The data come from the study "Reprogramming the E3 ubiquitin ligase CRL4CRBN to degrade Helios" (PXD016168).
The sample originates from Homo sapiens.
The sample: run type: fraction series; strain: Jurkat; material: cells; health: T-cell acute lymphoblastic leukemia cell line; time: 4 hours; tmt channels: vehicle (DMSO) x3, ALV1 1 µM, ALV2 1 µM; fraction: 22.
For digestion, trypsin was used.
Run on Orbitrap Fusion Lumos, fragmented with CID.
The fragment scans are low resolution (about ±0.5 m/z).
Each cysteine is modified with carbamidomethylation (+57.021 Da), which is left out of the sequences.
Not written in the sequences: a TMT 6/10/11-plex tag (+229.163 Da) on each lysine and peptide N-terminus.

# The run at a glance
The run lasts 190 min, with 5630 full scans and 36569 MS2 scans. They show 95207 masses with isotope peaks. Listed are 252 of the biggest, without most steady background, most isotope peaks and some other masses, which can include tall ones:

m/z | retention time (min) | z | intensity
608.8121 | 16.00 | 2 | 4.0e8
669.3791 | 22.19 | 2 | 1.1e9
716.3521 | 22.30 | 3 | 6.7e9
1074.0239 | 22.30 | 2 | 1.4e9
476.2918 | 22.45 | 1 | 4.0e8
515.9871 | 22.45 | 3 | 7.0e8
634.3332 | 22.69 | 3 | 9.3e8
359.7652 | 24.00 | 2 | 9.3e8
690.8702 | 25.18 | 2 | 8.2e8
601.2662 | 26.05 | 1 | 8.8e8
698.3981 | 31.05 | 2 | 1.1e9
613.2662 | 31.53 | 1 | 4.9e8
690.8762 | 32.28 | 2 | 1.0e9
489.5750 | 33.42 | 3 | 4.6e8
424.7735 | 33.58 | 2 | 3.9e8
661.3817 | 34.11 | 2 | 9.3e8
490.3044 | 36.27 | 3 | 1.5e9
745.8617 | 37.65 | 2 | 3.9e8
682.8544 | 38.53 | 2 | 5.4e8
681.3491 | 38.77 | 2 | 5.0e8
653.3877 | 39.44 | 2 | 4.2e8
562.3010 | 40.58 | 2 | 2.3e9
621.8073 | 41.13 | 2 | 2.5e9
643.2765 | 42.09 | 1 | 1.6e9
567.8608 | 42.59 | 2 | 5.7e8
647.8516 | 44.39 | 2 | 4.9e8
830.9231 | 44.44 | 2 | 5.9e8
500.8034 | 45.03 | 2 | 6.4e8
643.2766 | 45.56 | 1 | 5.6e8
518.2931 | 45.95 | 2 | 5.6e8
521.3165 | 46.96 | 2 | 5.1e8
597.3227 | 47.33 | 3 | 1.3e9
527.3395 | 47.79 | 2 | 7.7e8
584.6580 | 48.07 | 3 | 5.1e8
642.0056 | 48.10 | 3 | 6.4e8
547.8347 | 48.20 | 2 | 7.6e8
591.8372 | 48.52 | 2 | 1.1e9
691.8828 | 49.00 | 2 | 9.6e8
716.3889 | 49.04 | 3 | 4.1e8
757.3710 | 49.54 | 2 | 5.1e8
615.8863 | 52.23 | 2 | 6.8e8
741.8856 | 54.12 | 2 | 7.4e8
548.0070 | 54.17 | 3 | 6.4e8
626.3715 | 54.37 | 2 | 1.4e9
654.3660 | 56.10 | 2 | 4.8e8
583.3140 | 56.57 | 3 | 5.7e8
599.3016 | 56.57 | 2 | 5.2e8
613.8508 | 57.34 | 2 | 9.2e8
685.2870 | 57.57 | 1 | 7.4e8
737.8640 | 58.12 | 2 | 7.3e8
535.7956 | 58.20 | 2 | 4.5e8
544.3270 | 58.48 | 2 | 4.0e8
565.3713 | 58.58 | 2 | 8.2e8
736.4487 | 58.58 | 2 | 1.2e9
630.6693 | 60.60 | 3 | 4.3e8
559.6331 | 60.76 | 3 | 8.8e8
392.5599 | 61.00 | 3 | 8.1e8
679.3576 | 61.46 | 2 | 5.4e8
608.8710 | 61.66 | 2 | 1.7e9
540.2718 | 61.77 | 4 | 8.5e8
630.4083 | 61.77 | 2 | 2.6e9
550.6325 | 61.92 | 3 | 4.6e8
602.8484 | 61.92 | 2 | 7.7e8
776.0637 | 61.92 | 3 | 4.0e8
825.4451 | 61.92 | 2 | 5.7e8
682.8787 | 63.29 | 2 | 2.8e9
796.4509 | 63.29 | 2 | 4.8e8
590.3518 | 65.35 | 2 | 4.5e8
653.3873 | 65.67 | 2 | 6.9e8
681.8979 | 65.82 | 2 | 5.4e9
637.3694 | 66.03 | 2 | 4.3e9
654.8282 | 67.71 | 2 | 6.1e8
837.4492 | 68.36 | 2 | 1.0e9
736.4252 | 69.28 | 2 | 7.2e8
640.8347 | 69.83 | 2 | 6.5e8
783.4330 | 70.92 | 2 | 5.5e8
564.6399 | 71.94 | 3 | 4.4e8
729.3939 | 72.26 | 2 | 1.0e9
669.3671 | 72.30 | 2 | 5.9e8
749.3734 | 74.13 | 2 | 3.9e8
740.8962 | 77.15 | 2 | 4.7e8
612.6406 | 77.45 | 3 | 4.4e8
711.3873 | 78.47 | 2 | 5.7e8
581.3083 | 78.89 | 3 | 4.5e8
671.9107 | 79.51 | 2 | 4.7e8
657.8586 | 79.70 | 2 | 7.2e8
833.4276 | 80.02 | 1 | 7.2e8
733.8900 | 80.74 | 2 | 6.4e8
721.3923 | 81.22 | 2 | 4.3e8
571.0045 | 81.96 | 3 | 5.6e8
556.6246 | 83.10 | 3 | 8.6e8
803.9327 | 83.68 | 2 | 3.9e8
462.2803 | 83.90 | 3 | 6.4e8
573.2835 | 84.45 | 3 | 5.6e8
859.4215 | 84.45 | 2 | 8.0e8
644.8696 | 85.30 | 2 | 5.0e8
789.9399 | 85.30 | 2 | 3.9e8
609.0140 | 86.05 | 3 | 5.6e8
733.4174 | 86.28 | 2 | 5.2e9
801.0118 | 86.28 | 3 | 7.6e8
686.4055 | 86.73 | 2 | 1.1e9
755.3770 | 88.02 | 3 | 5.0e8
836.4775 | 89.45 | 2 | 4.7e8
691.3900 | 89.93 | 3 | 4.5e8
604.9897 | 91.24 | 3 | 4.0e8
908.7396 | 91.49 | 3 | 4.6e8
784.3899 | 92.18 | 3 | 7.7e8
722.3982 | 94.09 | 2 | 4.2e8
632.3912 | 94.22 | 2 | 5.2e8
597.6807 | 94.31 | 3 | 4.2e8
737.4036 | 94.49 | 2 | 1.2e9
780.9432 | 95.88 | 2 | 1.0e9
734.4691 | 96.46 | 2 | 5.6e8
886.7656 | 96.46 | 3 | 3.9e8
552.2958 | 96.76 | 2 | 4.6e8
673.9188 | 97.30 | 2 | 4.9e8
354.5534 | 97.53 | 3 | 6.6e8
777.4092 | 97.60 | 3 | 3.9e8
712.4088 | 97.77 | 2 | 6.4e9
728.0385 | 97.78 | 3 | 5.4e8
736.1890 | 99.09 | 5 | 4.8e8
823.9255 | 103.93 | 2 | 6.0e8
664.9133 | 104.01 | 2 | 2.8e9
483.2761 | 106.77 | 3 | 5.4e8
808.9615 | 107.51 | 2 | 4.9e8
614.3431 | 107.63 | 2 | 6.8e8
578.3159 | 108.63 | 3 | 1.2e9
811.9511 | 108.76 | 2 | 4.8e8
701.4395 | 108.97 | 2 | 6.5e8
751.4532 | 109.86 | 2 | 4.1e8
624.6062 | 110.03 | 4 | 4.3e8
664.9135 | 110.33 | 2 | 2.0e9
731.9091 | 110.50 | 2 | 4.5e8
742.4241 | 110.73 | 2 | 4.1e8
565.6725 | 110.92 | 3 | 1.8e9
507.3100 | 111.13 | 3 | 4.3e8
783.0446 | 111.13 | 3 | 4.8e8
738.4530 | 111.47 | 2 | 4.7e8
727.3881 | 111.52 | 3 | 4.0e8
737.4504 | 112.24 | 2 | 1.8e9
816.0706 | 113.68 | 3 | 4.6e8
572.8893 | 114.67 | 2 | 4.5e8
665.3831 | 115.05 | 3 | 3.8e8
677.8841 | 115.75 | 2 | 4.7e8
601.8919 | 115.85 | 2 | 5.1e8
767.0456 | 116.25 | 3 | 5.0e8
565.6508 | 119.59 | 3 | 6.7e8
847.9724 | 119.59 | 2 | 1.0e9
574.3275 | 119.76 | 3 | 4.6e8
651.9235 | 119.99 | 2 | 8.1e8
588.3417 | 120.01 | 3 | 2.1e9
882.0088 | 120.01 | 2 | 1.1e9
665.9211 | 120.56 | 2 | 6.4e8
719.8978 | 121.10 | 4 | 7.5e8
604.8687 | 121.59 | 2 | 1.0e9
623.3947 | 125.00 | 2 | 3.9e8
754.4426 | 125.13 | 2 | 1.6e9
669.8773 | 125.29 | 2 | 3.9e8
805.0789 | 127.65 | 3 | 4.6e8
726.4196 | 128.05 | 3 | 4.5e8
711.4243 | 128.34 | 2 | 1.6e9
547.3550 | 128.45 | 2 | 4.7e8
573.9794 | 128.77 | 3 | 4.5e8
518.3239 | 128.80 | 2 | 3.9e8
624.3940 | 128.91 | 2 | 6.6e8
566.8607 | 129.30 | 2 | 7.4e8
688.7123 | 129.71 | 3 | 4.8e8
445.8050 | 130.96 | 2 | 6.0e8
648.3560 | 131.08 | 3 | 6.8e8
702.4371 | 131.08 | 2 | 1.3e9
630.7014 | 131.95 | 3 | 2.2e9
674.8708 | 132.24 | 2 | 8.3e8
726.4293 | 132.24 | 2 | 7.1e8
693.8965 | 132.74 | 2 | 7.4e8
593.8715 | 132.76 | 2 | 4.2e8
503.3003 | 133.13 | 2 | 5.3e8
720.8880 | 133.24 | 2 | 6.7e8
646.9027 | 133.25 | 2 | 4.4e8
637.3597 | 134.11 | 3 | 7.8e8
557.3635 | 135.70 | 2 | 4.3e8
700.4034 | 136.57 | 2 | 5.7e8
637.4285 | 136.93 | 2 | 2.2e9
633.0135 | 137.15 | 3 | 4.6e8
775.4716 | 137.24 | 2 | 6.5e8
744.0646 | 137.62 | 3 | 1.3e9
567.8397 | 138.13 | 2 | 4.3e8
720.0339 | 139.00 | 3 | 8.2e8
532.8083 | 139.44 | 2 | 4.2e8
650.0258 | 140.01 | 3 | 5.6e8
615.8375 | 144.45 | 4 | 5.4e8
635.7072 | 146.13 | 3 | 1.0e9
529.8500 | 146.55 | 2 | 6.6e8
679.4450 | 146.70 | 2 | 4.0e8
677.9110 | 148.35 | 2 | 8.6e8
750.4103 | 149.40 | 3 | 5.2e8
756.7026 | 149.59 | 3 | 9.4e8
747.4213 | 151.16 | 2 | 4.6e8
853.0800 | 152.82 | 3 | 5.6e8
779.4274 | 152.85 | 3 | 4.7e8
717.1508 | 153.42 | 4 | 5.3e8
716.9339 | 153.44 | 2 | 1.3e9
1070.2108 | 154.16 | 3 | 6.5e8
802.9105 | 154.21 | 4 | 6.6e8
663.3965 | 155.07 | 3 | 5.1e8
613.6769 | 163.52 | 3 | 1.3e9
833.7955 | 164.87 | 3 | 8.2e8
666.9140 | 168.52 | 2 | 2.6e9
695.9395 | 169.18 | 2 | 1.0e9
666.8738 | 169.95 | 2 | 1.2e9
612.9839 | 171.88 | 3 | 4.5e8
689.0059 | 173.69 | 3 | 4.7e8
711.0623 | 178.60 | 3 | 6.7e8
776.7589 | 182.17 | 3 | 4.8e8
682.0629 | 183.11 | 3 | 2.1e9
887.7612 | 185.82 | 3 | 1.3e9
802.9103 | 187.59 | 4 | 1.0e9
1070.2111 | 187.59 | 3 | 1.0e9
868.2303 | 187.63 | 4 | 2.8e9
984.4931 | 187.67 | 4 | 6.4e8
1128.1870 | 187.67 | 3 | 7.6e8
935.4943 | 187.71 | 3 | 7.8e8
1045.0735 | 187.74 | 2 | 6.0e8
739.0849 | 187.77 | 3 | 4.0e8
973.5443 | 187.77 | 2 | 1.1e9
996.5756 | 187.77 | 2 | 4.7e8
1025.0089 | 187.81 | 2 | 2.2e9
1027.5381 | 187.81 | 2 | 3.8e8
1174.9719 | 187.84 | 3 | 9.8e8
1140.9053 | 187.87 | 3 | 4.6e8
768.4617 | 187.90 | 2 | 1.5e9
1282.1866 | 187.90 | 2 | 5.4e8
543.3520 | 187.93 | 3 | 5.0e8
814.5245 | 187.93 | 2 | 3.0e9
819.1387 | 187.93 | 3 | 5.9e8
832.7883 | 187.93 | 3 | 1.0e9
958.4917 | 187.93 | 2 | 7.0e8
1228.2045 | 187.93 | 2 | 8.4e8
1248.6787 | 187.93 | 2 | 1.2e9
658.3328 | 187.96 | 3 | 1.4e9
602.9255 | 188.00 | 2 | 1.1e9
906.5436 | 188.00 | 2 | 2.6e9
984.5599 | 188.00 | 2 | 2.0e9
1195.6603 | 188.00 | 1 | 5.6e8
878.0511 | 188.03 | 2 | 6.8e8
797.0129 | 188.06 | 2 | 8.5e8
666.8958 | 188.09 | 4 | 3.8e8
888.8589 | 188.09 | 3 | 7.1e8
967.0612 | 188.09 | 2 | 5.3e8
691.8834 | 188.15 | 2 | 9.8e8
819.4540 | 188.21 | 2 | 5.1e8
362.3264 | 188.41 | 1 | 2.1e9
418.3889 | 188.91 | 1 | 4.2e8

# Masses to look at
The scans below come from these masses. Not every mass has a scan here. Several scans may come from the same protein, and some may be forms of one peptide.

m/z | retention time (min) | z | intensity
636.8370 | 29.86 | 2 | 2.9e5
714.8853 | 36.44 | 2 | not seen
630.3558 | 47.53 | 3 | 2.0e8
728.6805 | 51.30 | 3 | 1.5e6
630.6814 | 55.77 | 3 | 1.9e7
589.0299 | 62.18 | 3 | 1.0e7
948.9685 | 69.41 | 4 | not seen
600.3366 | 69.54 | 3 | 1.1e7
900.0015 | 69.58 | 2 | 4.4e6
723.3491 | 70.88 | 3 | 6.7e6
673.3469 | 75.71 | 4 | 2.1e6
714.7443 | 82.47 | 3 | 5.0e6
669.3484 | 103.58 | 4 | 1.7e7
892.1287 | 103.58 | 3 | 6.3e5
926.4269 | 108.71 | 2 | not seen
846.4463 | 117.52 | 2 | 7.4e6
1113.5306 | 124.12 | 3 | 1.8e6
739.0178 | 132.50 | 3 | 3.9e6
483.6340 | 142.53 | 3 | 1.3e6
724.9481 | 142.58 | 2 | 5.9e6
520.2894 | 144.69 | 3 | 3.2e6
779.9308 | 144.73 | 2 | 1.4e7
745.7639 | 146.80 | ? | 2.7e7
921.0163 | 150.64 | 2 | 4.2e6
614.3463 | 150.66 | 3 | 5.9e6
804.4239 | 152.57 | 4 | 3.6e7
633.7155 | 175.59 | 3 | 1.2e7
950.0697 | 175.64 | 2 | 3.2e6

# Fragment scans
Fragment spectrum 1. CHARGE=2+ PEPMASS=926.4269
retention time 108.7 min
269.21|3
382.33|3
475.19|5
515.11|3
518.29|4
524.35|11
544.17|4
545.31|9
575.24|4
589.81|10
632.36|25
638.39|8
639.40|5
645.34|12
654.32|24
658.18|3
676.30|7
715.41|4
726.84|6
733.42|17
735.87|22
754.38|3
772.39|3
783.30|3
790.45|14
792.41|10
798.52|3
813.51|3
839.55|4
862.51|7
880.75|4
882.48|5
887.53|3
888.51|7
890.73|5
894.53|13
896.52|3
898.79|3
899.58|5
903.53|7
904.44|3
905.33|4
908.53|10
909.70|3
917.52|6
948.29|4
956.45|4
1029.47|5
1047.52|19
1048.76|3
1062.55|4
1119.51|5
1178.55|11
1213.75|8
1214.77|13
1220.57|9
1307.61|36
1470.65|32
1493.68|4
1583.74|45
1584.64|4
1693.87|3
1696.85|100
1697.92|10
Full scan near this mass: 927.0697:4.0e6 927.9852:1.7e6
Marked peaks: 1696.85 is b13, 1583.74 is b12, 1307.61 is b10, 1470.65 is b11, 632.36 is b4, 1047.52 is b8, 733.42 is b5, 790.45 is b6, 1178.55 is b9, 1697.92 is b13 isotope, 545.31 is y4, 1220.57 is y10, 917.52 is precursor-H2O++, 1029.47 is b8-H2O, 475.19 is a3, 1119.51 is y9, 1062.55 is y8, 715.41 is b5-H2O, 1584.64 is b12 isotope, 1493.68 is y13, 269.21 is y2, 887.53 is b7, 772.39 is b6-H2O, 382.33 is y3
Call: ESGETGPCMEYLLH [confident]
Protein: FHF complex subunit HOOK interacting protein 2A (FHIP2A, Q5W0V3)

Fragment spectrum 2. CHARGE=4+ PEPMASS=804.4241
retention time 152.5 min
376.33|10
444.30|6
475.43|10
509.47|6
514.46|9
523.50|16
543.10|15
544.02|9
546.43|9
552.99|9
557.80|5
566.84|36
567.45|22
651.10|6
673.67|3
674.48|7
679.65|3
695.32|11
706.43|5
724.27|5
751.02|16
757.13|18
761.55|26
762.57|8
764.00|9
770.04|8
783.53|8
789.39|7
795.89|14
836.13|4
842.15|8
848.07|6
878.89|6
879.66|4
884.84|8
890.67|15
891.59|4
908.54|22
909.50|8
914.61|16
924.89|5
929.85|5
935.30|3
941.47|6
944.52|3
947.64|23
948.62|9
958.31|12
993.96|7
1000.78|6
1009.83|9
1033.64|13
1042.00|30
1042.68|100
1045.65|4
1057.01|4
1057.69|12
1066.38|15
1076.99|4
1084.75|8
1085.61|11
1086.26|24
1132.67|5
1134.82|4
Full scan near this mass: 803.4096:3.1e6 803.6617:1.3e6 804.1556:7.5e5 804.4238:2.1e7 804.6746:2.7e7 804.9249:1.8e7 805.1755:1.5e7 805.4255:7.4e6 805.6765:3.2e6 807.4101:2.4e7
Marked peaks: 566.84 is b8++, 1042.00 is y17++, 761.55 is y5, 947.64 is y6, 908.54 is b6, 523.50 is b7++, 1066.38 is b18++, 890.67 is b22+++ or b6-H2O, 543.10 is y7++, 958.31 is y15++, 1085.61 is y18++, 695.32 is y17+++, 376.33 is y1, 475.43 is y2, 1009.83 is b17++, 546.43 is y3, 948.62 is y6 isotope, 1084.75 is y7, 762.57 is y5 isotope, 909.50 is b6 isotope, 674.48 is y4, 444.30 is b2, 1132.67 is b8, 706.43 is b4, 1045.65 is b7, 1134.82 is b19++
Call: VDVYTTHSPAGTSVQNMLHWSQAVK [confident]
Protein: Lysosomal acid lipase/cholesteryl ester hydrolase (LIPA, P38571)

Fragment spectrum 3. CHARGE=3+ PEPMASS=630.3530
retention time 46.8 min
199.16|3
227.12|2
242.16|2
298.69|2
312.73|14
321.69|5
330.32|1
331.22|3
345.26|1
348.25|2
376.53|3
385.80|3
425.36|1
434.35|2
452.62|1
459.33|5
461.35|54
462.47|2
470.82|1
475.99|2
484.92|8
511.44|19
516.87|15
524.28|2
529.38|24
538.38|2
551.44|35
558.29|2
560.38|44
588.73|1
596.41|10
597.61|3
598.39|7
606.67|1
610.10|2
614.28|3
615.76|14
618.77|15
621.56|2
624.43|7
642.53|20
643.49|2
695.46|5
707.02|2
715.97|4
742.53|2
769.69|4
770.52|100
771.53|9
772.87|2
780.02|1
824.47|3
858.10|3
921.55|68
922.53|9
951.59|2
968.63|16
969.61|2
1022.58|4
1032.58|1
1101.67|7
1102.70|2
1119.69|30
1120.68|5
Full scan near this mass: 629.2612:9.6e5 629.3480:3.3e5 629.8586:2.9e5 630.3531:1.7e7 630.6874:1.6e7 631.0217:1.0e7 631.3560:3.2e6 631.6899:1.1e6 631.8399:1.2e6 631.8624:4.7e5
Marked peaks: 770.52 is b5, 921.55 is y8, 461.35 is y8++, 560.38 is y10++, 551.44 is y10-H2O++, 1119.69 is y10, 529.38 is b3, 642.53 is b4, 511.44 is b3-H2O, 968.63 is b7, 615.76 is y11-H2O++ or y11-NH3++, 596.41 is y5, 922.53 is y8 isotope, 771.53 is b5 isotope, 484.92 is b7++, 1101.67 is y10-H2O, 1120.68 is y10 isotope, 695.46 is y6, 459.33 is y4, 1022.58 is y9, 715.97 is b11++, 331.22 is b1, 385.80 is b5++, 824.47 is y7, 858.10 is b14++, 434.35 is b6++, 298.69 is y5++, 475.99 is b7-H2O++, 1102.70 is y10-H2O isotope, 643.49 is b4 isotope, 969.61 is b7 isotope
Call: TPTLQPTPEVHNGLR [confident]
Protein: Zinc finger CCCH domain-containing protein 11A (ZC3H11A, O75152) (or a close relative)

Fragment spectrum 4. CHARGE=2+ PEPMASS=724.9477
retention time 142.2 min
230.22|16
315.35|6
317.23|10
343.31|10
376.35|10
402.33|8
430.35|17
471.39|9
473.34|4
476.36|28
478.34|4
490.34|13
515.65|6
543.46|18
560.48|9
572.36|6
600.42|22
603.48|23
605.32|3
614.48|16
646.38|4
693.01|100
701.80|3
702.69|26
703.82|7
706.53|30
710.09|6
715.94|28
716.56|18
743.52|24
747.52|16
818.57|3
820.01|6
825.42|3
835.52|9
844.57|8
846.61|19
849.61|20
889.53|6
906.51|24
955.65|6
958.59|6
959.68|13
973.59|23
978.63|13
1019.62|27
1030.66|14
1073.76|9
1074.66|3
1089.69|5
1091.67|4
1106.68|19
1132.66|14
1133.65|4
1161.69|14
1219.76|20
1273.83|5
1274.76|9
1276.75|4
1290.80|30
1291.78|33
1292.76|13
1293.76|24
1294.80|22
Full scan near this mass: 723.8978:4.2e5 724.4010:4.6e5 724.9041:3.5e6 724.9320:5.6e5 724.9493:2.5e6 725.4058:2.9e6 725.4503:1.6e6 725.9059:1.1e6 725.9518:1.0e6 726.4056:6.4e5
Marked peaks: 715.94 is precursor-H2O++, 702.69 is y4, 603.48 is y3, 600.42 is b3, 849.61 is y5, 846.61 is b5, 1106.68 is y7, 747.52 is b4, 959.68 is b6, 490.34 is y2, 978.63 is y6, 376.35 is y1, 343.31 is b1, 1073.76 is b7, 471.39 is b2, 703.82 is y4 isotope, 572.36 is a3, 315.35 is a1, 1089.69 is y7-NH3, 473.34 is y2-NH3, 1074.66 is b7 isotope, 818.57 is a5
Call: LQEFVLNK [confident]
Protein: Histone deacetylase 4 (HDAC4, P56524)

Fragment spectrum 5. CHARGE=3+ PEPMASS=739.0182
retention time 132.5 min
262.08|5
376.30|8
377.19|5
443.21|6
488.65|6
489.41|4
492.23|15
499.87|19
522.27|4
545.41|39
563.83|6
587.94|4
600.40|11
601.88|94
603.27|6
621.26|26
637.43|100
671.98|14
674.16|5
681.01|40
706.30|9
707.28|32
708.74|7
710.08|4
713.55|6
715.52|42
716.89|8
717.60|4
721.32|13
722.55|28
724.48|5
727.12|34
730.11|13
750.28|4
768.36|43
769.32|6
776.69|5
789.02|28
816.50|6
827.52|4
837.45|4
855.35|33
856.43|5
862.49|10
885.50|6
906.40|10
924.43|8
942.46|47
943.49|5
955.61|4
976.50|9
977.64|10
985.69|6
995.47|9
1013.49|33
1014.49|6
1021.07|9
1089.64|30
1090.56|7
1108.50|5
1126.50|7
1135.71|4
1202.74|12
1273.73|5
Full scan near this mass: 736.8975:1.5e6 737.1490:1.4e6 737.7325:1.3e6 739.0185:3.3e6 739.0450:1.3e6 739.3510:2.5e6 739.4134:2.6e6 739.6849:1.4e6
Marked peaks: 637.43 is b9++, 601.88 is b8++, 942.46 is y8, 768.36 is y6, 715.52 is b11-H2O++, 681.01 is b10++, 545.41 is b7++, 855.35 is y7, 1013.49 is y9, 1089.64 is b7, 789.02 is b12-H2O++, 621.26 is y5, 492.23 is y4, 671.98 is b10-H2O++, 1202.74 is b8, 600.40 is b3, 862.49 is b13++, 977.64 is b15++, 995.47 is y9-H2O, 1021.07 is b16++, 976.50 is b6, 924.43 is y8-H2O, 1126.50 is y10, 1090.56 is b7 isotope, 816.50 is b5, 603.27 is y5-H2O, 563.83 is y10++, 1014.49 is y9 isotope, 769.32 is y6 isotope, 1108.50 is y10-H2O, 724.48 is b11++, 262.08 is y2, 1273.73 is b9, 856.43 is y7 isotope, 943.49 is y8 isotope, 750.28 is y6-H2O, 837.45 is y7-H2O
Call: QEISECLIASSFEDDSR [confident]
Protein: MAX gene-associated protein (MGA, Q8IWI9)

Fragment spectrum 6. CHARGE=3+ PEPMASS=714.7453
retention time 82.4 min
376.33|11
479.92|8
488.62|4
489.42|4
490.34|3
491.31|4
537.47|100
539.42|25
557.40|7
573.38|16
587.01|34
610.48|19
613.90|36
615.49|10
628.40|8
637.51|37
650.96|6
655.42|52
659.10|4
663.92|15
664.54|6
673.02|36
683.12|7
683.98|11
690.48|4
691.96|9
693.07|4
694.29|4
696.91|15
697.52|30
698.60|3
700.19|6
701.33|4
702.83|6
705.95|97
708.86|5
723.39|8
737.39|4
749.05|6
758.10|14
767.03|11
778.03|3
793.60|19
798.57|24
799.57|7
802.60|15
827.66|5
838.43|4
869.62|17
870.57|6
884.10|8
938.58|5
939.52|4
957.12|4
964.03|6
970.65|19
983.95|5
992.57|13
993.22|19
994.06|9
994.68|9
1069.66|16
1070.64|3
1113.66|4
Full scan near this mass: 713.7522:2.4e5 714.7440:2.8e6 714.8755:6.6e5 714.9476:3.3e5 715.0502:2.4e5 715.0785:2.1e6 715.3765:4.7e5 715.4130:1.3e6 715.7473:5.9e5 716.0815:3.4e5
Marked peaks: 537.47 is b5++, 637.51 is b7++, 673.02 is b8++, 587.01 is b6++, 697.52 is y4, 539.42 is y2, 798.57 is y5, 793.60 is b11-H2O++, 970.65 is y7, 610.48 is y3, 869.62 is y6, 1069.66 is y8, 802.60 is a3 or b11++, 758.10 is b10-H2O++, 376.33 is y1, 767.03 is b10++, 723.39 is b9++, 884.10 is b12++, 479.92 is b4++, 799.57 is y5 isotope, 870.57 is y6 isotope, 698.60 is y4 isotope, 1070.64 is y8 isotope
Call: KGWQDVTATSAYK [confident]
Protein: Tumor protein D52 (TPD52, P55327)

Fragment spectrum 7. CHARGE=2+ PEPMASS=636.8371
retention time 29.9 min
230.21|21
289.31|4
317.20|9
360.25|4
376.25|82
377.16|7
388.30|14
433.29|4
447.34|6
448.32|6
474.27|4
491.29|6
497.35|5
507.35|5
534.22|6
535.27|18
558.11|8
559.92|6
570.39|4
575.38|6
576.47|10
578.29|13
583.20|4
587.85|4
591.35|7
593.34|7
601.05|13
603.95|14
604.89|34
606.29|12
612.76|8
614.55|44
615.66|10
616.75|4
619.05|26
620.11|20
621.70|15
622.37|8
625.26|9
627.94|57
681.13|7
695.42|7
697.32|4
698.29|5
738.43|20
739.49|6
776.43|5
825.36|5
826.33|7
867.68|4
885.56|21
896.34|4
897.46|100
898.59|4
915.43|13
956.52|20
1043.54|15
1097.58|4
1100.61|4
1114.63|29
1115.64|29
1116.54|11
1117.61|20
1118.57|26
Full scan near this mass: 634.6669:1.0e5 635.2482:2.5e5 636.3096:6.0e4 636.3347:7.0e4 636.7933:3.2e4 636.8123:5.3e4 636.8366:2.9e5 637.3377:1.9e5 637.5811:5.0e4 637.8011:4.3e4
Marked peaks: 897.46 is b6, 376.25 is y1, 627.94 is precursor-H2O++, 885.56 is y5, 956.52 is y6, 738.43 is y4, 535.27 is b3, 388.30 is b2, 578.29 is y3, 317.20 is b1, 695.42 is b4, 377.16 is y1 isotope, 491.29 is y2, 739.49 is y4 isotope, 507.35 is a3, 289.31 is a1, 898.59 is b6 isotope, 474.27 is y2-NH3, 360.25 is a2
Call: SAFCSDK [confident]
Protein: MAX gene-associated protein (MGA, Q8IWI9)

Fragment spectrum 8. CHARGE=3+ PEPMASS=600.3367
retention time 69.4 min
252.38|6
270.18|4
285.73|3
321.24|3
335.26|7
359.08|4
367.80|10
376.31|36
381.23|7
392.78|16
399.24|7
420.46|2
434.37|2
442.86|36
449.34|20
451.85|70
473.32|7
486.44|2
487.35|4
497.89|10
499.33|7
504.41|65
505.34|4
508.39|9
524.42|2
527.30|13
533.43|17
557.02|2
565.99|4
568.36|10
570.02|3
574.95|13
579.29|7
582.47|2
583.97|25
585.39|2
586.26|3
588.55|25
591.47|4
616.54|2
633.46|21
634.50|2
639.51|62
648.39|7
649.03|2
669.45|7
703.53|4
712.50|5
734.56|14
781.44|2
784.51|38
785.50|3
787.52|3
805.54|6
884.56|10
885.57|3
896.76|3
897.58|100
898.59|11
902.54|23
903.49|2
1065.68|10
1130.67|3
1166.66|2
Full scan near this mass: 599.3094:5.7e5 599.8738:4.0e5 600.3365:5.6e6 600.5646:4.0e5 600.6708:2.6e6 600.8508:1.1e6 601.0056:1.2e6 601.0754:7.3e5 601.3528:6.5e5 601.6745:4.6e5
Marked peaks: 897.58 is b6, 451.85 is y6++, 504.41 is y2, 639.51 is b10-H2O++, 784.51 is b5, 442.86 is y6-H2O++, 376.31 is y1, 583.97 is b9++, 902.54 is y6, 633.46 is y3, 449.34 is b6++, 533.43 is b8++, 392.78 is b5++, 734.56 is y4, 574.95 is b9-H2O++, 898.59 is b6 isotope, 884.56 is y6-H2O, 497.89 is b7++, 367.80 is y4++, 1065.68 is b8, 508.39 is y7++, 473.32 is b2, 648.39 is b10++, 669.45 is b4, 499.33 is y7-H2O++, 805.54 is y5, 505.34 is y2 isotope, 487.35 is y2-NH3, 565.99 is y8++, 703.53 is b11-H2O++, 785.50 is b5 isotope, 787.52 is y5-H2O, 1130.67 is y8, 486.44 is y2-H2O, 903.49 is y6 isotope, 1166.66 is b9, 634.50 is y3 isotope
Call: ENPVDLPATEQK [confident]
Protein: TERF1-interacting nuclear factor 2 (TINF2, Q9BSI4)

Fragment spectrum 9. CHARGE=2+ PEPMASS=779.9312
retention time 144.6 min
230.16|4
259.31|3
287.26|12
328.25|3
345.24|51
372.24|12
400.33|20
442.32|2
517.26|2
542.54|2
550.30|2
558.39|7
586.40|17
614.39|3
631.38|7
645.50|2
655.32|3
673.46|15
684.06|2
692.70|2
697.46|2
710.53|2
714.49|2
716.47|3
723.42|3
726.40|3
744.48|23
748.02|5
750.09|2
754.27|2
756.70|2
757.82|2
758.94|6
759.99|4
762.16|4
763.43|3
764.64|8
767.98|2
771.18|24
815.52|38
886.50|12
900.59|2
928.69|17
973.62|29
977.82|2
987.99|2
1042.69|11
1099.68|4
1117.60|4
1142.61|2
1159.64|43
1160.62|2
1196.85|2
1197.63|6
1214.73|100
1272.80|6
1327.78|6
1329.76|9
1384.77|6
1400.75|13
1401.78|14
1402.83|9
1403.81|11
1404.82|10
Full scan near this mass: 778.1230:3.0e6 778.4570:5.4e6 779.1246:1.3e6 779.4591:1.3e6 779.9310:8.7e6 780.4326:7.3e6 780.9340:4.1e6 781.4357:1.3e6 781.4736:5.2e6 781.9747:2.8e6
Marked peaks: 1214.73 is b10, 345.24 is y3, 1159.64 is y11, 815.52 is y8, 973.62 is y10, 771.18 is precursor-H2O++, 744.48 is b5 or y7, 400.33 is b2, 586.40 is b3, 928.69 is b7, 673.46 is b4, 372.24 is a2, 287.26 is b1, 886.50 is y9, 1042.69 is b8, 631.38 is y6, 558.39 is a3, 1384.77 is b12, 1272.80 is y12, 1327.78 is b11, 1197.63 is b10-NH3, 1099.68 is b9, 716.47 is a5, 614.39 is y6-NH3, 655.32 is b4-H2O, 328.25 is y3-NH3, 259.31 is a1, 1160.62 is y11 isotope, 900.59 is a7, 517.26 is y5, 1142.61 is y11-NH3, 442.32 is y4-H2O
Call: GIWSAALNGDLGR [confident]
Protein: Ankyrin repeat domain-containing protein 39 (ANKRD39, Q53RE8)

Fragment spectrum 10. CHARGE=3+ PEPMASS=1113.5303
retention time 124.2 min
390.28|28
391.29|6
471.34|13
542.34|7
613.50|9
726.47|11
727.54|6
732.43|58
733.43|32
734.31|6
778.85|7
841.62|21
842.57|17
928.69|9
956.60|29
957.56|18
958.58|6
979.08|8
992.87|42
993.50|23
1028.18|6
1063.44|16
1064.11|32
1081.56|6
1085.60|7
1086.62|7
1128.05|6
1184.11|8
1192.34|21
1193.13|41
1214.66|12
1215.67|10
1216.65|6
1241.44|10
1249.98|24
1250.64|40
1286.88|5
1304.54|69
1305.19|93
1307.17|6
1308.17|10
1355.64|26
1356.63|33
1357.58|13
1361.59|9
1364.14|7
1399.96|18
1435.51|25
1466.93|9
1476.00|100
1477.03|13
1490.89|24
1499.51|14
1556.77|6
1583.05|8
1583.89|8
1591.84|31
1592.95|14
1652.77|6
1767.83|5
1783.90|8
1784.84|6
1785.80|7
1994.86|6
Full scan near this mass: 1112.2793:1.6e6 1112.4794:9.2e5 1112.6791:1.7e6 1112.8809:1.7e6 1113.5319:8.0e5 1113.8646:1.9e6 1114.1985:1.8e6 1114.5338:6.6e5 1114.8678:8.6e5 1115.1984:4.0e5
Marked peaks: 1304.54 is b24++, 732.43 is y8, 992.87 is b17++, 733.43 is y8 isotope, 956.60 is b7, 390.28 is y4, 1355.64 is y15, 1249.98 is y26++, 1192.34 is y25++, 841.62 is b6, 957.56 is b7 isotope, 1063.44 is y23++, 471.34 is b2, 1214.66 is b9, 726.47 is b5, 1215.67 is b9 isotope, 613.50 is b4, 1783.90 is y19, 1583.05 is b31++, 1086.62 is y12-H2O, 1085.60 is b8, 542.34 is b3, 1784.84 is y19 isotope, 391.29 is y4 isotope, 1307.17 is y27++, 727.54 is b5 isotope, 1652.77 is b14
Call: LQAALDDEEAGGRPAMEPGN(-nh3)GSLDLGGDSAGR [unlikely]
Protein: Heterogeneous nuclear ribonucleoprotein U (HNRNPU, Q00839), if the peptide is right

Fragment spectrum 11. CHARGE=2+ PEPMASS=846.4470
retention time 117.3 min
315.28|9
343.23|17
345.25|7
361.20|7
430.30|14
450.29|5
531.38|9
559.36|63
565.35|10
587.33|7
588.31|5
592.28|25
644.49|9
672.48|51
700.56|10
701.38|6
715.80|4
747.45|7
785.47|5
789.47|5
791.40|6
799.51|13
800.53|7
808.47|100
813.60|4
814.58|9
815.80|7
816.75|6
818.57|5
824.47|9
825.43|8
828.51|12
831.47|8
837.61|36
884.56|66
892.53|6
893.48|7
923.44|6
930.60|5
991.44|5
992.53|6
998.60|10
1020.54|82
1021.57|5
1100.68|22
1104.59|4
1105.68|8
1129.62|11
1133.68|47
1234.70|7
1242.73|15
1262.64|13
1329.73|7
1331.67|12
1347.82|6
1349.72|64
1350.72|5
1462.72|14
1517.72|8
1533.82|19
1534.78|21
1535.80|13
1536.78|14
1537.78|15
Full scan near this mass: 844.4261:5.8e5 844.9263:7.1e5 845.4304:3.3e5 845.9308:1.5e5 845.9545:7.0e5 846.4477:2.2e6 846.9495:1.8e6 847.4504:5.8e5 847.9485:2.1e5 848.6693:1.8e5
Marked peaks: 808.47 is y7, 1020.54 is y9, 884.56 is b6, 1349.72 is y12, 559.36 is b3, 672.48 is b4, 1133.68 is y10, 837.61 is precursor-H2O++, 343.23 is b1, 1242.73 is b9, 430.30 is b2, 1262.64 is y11, 1331.67 is y12-H2O, 1129.62 is b8, 998.60 is b7, 644.49 is a4, 531.38 is a3, 315.28 is a1, 1517.72 is b12, 345.25 is y3-H2O, 1329.73 is b10, 923.44 is y8, 791.40 is y7-NH3, 450.29 is y4, 1021.57 is y9 isotope, 1350.72 is y12 isotope
Call: ISELPDNMLSTSR [confident]
Protein: MAX gene-associated protein (MGA, Q8IWI9)

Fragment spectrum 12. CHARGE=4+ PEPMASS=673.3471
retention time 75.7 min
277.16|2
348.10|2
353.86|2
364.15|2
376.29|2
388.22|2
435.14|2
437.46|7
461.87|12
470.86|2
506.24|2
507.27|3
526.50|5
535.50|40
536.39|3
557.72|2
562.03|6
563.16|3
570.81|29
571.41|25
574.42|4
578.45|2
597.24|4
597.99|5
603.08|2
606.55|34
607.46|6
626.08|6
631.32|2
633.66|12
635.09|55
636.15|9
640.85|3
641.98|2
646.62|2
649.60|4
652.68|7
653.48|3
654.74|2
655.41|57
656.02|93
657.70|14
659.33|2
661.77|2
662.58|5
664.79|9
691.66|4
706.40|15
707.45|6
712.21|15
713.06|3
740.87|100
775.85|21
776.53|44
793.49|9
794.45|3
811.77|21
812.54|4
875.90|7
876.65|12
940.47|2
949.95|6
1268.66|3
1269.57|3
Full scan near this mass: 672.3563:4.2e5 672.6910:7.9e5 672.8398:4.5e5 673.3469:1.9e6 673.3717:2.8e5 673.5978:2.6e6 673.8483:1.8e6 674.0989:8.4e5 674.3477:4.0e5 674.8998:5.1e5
Marked peaks: 740.87 is y14++, 655.41 is y12++, 635.09 is b10++ or b3, 535.50 is b7++ or y16-H2O+++, 606.55 is y11++ or b9++, 570.81 is b8++, 775.85 is y15++, 811.77 is y16++, 712.21 is y13++, 706.40 is b4, 633.66 is y18+++, 793.49 is b5, 875.90 is y17++, 707.45 is b4 isotope, 794.45 is b5 isotope, 507.27 is b2, 1268.66 is b10, 940.47 is b6
Call: NYQASM(ox)EAAGIPVSFGGHRPLSR [confident]
Protein: Histone deacetylase 4 (HDAC4, P56524)

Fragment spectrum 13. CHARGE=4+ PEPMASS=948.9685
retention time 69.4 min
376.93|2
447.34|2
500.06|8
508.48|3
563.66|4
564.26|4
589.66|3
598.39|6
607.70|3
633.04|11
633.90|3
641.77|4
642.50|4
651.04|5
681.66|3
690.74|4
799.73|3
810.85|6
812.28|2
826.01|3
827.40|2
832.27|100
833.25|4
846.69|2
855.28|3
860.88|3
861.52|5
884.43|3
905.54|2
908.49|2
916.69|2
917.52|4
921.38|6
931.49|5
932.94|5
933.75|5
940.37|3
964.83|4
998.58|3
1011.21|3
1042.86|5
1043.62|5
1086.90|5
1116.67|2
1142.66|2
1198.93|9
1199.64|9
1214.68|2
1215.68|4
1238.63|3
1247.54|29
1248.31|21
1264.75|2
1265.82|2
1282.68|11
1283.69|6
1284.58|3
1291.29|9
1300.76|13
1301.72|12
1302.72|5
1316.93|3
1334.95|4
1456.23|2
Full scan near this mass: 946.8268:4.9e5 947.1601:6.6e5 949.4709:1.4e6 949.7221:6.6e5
Marked peaks: 1247.54 is y21++, 1300.76 is b10, 1301.72 is b10 isotope, 1282.68 is b10-H2O, 1198.93 is y20++, 500.06 is b7++, 1238.63 is y9, 998.58 is b7, 447.34 is y2
Call: TQHSSLDQSSPPQSGVSTSYNHPVLGM(ox)YDAK [probable]
Protein: Histone deacetylase 4 (HDAC4, P56524)

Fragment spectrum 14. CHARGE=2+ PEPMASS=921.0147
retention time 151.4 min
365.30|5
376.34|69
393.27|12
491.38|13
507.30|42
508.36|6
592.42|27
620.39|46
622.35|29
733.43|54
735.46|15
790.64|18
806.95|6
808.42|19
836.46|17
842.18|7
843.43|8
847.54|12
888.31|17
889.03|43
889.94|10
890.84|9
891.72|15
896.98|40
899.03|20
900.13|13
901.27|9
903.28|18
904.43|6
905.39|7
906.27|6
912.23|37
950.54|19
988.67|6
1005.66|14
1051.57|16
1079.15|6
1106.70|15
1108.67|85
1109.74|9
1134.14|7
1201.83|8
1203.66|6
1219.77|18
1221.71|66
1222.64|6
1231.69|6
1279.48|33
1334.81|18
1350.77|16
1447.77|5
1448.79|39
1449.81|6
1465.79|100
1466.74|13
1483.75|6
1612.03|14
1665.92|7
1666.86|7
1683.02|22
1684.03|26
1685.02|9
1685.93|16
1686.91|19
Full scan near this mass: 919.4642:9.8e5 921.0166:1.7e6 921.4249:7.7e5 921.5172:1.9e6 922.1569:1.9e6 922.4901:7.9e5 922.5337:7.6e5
Marked peaks: 1465.79 is b11, 1108.67 is y8, 376.34 is y1, 1221.71 is y9, 733.43 is b4, 620.39 is b3, 507.30 is b2, 1448.79 is y11, 912.23 is precursor-H2O++, 622.35 is y3, 592.42 is a3, 950.54 is y6, 1219.77 is b9, 790.64 is b5, 1334.81 is y10, 836.46 is y5, 1051.57 is y7, 1350.77 is b10, 1106.70 is b8, 735.46 is y4, 1005.66 is b7, 1466.74 is b11 isotope, 491.38 is y2, 393.27 is b1, 1109.74 is y8 isotope, 1222.64 is y9 isotope, 1203.66 is y9-H2O, 988.67 is b7-NH3, 508.36 is b2 isotope, 1449.81 is y11 isotope, 1447.77 is b11-H2O, 365.30 is a1
Call: YNILGTNTIMDK [confident]
Protein: Heterogeneous nuclear ribonucleoprotein U (HNRNPU, Q00839)

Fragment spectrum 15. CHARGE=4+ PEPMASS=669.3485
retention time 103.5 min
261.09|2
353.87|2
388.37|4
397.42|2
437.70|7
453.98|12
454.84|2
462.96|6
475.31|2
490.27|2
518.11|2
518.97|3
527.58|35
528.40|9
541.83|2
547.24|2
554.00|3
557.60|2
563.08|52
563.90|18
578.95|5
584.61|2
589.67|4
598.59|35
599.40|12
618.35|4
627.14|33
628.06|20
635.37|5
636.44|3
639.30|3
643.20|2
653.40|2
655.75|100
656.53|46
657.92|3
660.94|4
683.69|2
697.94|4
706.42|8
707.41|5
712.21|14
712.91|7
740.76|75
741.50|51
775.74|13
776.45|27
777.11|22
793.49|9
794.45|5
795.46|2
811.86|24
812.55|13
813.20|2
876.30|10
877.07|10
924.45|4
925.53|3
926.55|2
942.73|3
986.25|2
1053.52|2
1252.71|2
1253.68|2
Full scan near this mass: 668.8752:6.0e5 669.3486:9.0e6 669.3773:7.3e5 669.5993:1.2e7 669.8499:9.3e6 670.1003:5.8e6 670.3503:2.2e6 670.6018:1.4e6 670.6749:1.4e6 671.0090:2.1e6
Relative to scan 12, this peptide measures about 15.99 Da lighter. Recurring here: that scan's b4, b5, y12++, y13++, y14++, y15++, y16++ and y17++. Shifted by that mass, divided by the ion's charge: scan 12's b6 to 924.45, b8++ to 563.08, b10 to 1252.71.
Marked peaks: 655.75 is y12++, 740.76 is y14++, 563.08 is b8++, 527.58 is b7++, 627.14 is b10++, 811.86 is y16++, 712.21 is y13++, 775.74 is y15++, 876.30 is y17++, 793.49 is b5, 706.42 is b4, 635.37 is b3, 794.45 is b5 isotope, 618.35 is b3-NH3, 924.45 is b6, 925.53 is b6 isotope, 1252.71 is b10, 490.27 is b2-NH3, 1253.68 is b10 isotope, 1053.52 is b7
Call: NYQASMEAAGIPVSFGGHRPLSR [confident]
Protein: Histone deacetylase 4 (HDAC4, P56524)

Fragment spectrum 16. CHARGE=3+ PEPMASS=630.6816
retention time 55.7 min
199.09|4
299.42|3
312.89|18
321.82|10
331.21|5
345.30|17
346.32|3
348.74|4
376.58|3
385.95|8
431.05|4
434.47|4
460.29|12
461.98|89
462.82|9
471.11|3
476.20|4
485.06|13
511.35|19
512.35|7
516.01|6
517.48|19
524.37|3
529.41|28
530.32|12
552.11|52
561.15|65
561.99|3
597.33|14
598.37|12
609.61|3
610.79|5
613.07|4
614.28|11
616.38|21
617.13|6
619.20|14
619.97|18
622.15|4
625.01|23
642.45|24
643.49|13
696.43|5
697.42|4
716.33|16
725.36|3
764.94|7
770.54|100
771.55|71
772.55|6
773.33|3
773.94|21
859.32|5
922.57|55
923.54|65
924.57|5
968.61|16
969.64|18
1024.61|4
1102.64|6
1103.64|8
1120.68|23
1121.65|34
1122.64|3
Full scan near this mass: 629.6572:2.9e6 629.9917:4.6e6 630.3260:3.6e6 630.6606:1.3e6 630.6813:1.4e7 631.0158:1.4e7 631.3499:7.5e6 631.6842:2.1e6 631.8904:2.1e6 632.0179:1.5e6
Compared with scan 3, this peptide measures about 0.99 Da heavier. The peaks in common include that scan's b1, b3, b4, b5, b7, b7++ and b11++.
Marked peaks: 770.54 is b5, 461.98 is y8++, 561.15 is y10++, 922.57 is y8, 529.41 is b3, 642.45 is b4, 1120.68 is y10, 511.35 is b3-H2O, 345.30 is y3, 716.33 is b11++, 968.61 is b7, 597.33 is y5, 643.49 is b4 isotope, 485.06 is b7++, 460.29 is y4, 530.32 is b3 isotope, 321.82 is b4++, 1103.64 is y10-NH3, 1102.64 is y10-H2O, 331.21 is b1, 696.43 is y6, 348.74 is y6++, 299.42 is y5++, 524.37 is b8-H2O++
Call: TPTLQPTPEVHN(deam)GLR [probable]
Protein: Zinc finger CCCH domain-containing protein 11A (ZC3H11A, O75152) (or a close relative)

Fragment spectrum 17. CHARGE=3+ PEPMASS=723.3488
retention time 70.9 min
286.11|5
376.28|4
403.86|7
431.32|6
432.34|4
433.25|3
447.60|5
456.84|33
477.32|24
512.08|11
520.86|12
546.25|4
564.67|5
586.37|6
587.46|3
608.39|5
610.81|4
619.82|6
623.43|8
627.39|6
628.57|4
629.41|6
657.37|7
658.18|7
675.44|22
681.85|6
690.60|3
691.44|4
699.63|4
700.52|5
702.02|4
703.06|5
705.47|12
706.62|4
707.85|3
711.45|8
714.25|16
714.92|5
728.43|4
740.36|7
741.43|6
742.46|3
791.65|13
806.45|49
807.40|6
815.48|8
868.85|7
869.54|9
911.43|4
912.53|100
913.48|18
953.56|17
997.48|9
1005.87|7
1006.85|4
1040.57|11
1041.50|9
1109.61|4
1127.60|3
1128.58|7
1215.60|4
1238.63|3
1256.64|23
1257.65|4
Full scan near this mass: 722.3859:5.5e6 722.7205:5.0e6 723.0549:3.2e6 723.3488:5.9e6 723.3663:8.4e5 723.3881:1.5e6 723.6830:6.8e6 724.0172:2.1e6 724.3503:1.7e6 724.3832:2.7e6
Marked peaks: 912.53 is y8, 806.45 is b5, 456.84 is y8++, 477.32 is b6++, 1256.64 is b9, 675.44 is b4, 913.48 is y8 isotope, 953.56 is b6, 520.86 is b7++, 1040.57 is b7, 997.48 is b16++, 815.48 is y7, 1128.58 is y10, 657.37 is b4-H2O, 681.85 is y12++, 807.40 is b5 isotope, 627.39 is y5, 608.39 is y11++, 1215.60 is y11, 1109.61 is b8-H2O, 728.43 is y6, 1257.65 is b9 isotope, 1238.63 is b9-H2O, 1127.60 is b8
Call: TCALMFSSEPSTSEVHR [confident]
Protein: Isoform 3 of Tyrosine-protein kinase Fer (FER, P16591-3)

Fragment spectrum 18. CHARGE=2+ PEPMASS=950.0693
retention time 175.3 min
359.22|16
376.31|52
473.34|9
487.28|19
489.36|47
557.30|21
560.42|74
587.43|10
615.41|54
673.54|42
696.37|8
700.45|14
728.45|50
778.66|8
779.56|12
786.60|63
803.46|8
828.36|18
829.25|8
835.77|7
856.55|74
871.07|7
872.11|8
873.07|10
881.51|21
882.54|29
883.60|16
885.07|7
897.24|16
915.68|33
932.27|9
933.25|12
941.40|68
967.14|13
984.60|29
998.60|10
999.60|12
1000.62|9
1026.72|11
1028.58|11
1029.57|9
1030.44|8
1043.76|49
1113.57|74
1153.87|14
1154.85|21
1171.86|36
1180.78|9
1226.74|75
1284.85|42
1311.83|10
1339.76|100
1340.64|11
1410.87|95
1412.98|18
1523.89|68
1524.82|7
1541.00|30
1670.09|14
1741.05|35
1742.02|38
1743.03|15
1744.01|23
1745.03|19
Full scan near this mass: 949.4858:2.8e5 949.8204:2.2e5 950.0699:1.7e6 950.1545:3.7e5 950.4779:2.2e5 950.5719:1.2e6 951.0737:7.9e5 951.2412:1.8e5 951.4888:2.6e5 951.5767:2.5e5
Marked peaks: 1339.76 is b9, 1410.87 is b10, 1226.74 is b8, 560.42 is y3, 856.55 is b5, 1113.57 is b7, 941.40 is precursor-H2O++, 1523.89 is b11, 786.60 is y5, 615.41 is b3, 376.31 is y1, 728.45 is b4, 1043.76 is y7, 489.36 is y2, 673.54 is y4, 1284.85 is y9, 1171.86 is y8, 915.68 is y6, 1541.00 is y11, 984.60 is b6, 1154.85 is y8-NH3, 487.28 is b2, 1412.98 is y10, 359.22 is b1, 700.45 is a4, 1026.72 is y7-NH3, 1340.64 is b9 isotope, 587.43 is a3, 1311.83 is a9, 1524.82 is b11 isotope
Call: EQQLQQELLALK [confident]
Protein: Histone deacetylase 4 (HDAC4, P56524) (or a close relative)

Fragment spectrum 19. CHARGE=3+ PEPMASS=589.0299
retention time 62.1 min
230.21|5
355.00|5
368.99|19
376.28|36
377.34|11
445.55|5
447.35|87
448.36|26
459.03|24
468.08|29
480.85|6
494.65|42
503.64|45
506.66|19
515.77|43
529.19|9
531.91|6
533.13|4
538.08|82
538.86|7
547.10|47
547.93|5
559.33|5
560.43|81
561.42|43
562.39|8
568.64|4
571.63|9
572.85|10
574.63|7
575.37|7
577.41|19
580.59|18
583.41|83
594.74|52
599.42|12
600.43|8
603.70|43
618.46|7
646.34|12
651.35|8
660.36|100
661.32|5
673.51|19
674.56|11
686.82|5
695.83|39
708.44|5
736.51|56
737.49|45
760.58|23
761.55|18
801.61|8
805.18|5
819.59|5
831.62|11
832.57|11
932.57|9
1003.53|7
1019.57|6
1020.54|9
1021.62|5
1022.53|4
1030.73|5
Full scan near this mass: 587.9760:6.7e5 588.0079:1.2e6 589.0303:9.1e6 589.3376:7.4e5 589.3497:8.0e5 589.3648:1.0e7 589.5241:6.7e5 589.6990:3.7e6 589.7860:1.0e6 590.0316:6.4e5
Marked peaks: 660.36 is b10++, 447.35 is y2, 538.08 is b8-H2O++, 560.43 is y3, 736.51 is b4, 547.10 is b8++, 503.64 is b7++, 515.77 is y8++, 603.70 is b9++, 695.83 is b11++, 376.28 is y1, 468.08 is b6++, 448.36 is y2 isotope, 459.03 is b6-H2O++, 760.58 is y5, 673.51 is y4, 368.99 is b4++, 599.42 is b3, 377.34 is y1 isotope, 831.62 is y6, 674.56 is y4 isotope, 932.57 is y7, 708.44 is a4
Call: QIQHPTASLIAK [confident]
Protein: T-complex protein 1 subunit zeta (CCT6A, P40227) (or a close relative)

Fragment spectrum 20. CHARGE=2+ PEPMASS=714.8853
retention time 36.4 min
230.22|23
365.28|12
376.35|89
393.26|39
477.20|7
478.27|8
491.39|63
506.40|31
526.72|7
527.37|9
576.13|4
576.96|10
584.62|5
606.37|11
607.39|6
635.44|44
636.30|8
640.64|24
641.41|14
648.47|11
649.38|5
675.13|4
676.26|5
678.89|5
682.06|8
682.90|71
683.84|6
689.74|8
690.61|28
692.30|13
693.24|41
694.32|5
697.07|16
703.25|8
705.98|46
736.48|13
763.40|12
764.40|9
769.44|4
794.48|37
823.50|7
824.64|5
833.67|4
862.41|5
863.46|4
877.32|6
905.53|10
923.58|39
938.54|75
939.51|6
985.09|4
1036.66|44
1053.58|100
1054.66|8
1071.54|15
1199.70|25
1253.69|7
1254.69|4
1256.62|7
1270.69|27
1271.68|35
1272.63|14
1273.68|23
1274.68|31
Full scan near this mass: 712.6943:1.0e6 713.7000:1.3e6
Marked peaks: 1053.58 is b7, 376.35 is y1, 938.54 is b6, 491.39 is y2, 705.98 is precursor-H2O++, 635.44 is b3, 1036.66 is y7, 693.24 is y4, 393.26 is b1, 923.58 is y6, 794.48 is y5, 506.40 is b2, 736.48 is b4, 365.28 is a1, 606.37 is y3, 905.53 is y6-H2O, 636.30 is b3 isotope, 478.27 is a2, 1054.66 is b7 isotope, 823.50 is b5, 939.51 is b6 isotope, 824.64 is b5 isotope, 694.32 is y4 isotope
Call: YIETSDDK [confident]
Protein: FHF complex subunit HOOK interacting protein 2A (FHIP2A, Q5W0V3)

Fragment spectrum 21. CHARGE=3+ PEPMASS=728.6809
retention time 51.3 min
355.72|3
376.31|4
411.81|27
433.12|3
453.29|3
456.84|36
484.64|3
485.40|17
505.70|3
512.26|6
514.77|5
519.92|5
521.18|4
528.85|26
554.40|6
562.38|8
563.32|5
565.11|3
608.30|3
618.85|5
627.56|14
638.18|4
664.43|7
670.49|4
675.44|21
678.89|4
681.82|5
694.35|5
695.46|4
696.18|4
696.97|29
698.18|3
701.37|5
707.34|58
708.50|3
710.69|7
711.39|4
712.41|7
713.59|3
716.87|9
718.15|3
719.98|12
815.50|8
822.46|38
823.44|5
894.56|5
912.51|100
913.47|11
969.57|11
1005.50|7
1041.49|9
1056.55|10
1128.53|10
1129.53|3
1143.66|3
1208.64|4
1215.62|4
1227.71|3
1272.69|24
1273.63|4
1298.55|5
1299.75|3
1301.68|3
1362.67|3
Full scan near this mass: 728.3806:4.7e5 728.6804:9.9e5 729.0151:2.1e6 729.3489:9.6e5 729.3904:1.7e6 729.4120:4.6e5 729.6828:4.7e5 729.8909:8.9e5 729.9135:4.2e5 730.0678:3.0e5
Against scan 17, this peptide measures about 16.00 Da heavier. Recurring here: scan 17's b4, y7, y8, y8++, y10, y11, y11++ and y12++. Shifted by that mass, divided by the ion's charge: scan 17's b5 to 822.46, b6 to 969.57, b6++ to 485.40, b7 to 1056.55, b7++ to 528.85.
Marked peaks: 912.51 is y8, 822.46 is b5, 456.84 is y8++, 411.81 is b5++, 528.85 is b7++, 1272.69 is b9, 675.44 is b4, 485.40 is b6++, 719.98 is b11-H2O++, 913.47 is y8 isotope, 969.57 is b6, 1128.53 is y10, 1056.55 is b7, 1041.49 is y9, 815.50 is y7, 562.38 is b3, 1005.50 is b16++, 823.44 is b5 isotope, 681.82 is y12++, 894.56 is y8-H2O, 1273.63 is b9 isotope, 1215.62 is y11, 711.39 is y6-NH3, 1129.53 is y10 isotope, 1143.66 is b8, 608.30 is y11++, 1362.67 is y12
Call: TCALM(ox)FSSEPSTSEVHR [confident]
Protein: Isoform 3 of Tyrosine-protein kinase Fer (FER, P16591-3)

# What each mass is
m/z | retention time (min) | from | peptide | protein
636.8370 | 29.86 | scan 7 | SAFCSDK | MGA
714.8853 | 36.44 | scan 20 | YIETSDDK | FHIP2A
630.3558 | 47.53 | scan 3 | TPTLQPTPEVHNGLR | ZC3H11A (or a close relative)
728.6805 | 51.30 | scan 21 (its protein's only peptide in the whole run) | TCALM(ox)FSSEPSTSEVHR | FER (rests on one peptide)
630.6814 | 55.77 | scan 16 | TPTLQPTPEVHN(deam)GLR | ZC3H11A (or a close relative)
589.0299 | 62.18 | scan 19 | QIQHPTASLIAK | CCT6A (or a close relative)
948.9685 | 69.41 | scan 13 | TQHSSLDQSSPPQSGVSTSYNHPVLGM(ox)YDAK | HDAC4
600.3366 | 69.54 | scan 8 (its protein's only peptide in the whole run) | ENPVDLPATEQK | TINF2 (rests on one peptide)
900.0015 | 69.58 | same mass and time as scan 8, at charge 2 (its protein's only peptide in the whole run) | ENPVDLPATEQK | TINF2 (rests on one peptide)
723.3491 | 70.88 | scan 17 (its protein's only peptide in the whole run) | TCALMFSSEPSTSEVHR | FER (rests on one peptide)
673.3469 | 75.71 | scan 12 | NYQASM(ox)EAAGIPVSFGGHRPLSR | HDAC4
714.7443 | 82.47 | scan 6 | KGWQDVTATSAYK | TPD52
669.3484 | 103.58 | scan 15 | NYQASMEAAGIPVSFGGHRPLSR | HDAC4
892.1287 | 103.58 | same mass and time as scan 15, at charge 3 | NYQASMEAAGIPVSFGGHRPLSR | HDAC4
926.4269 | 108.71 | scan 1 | ESGETGPCMEYLLH | FHIP2A
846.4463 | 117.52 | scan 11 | ISELPDNMLSTSR | MGA
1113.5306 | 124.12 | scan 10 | LQAALDDEEAGGRPAMEPGN(-nh3)GSLDLGGDSAGR (only a guess) | HNRNPU, if the peptide is right
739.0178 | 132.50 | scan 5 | QEISECLIASSFEDDSR | MGA
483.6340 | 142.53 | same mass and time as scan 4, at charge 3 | LQEFVLNK | HDAC4
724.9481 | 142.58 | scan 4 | LQEFVLNK | HDAC4
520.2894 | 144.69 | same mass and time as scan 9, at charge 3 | GIWSAALNGDLGR | ANKRD39
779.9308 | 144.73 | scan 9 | GIWSAALNGDLGR | ANKRD39
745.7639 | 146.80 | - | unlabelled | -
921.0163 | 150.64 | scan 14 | YNILGTNTIMDK | HNRNPU
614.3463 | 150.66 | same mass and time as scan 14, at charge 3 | YNILGTNTIMDK | HNRNPU
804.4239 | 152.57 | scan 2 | VDVYTTHSPAGTSVQNMLHWSQAVK | LIPA
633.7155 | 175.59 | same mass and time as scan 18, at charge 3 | EQQLQQELLALK | HDAC4 (or a close relative)
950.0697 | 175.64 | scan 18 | EQQLQQELLALK | HDAC4 (or a close relative)

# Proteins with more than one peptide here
- Scans 1 and 20: 2 peptides of FHF complex subunit HOOK interacting protein 2A (FHIP2A, Q5W0V3). These scans cover residues 37-44 and 71-84 of its 765 residues.
- Scans 4, 12, 13, 15 and 18: 4 peptides of Histone deacetylase 4 (HDAC4, P56524). These scans cover residues 68-79, 175-182, 206-236 and 607-629 of its 1084 residues. 1 of the peptides could also come from a close relative.
- Scans 5, 7 and 11: 3 peptides of MAX gene-associated protein (MGA, Q8IWI9). These scans cover residues 350-366, 483-495 and 820-826 of its 3065 residues.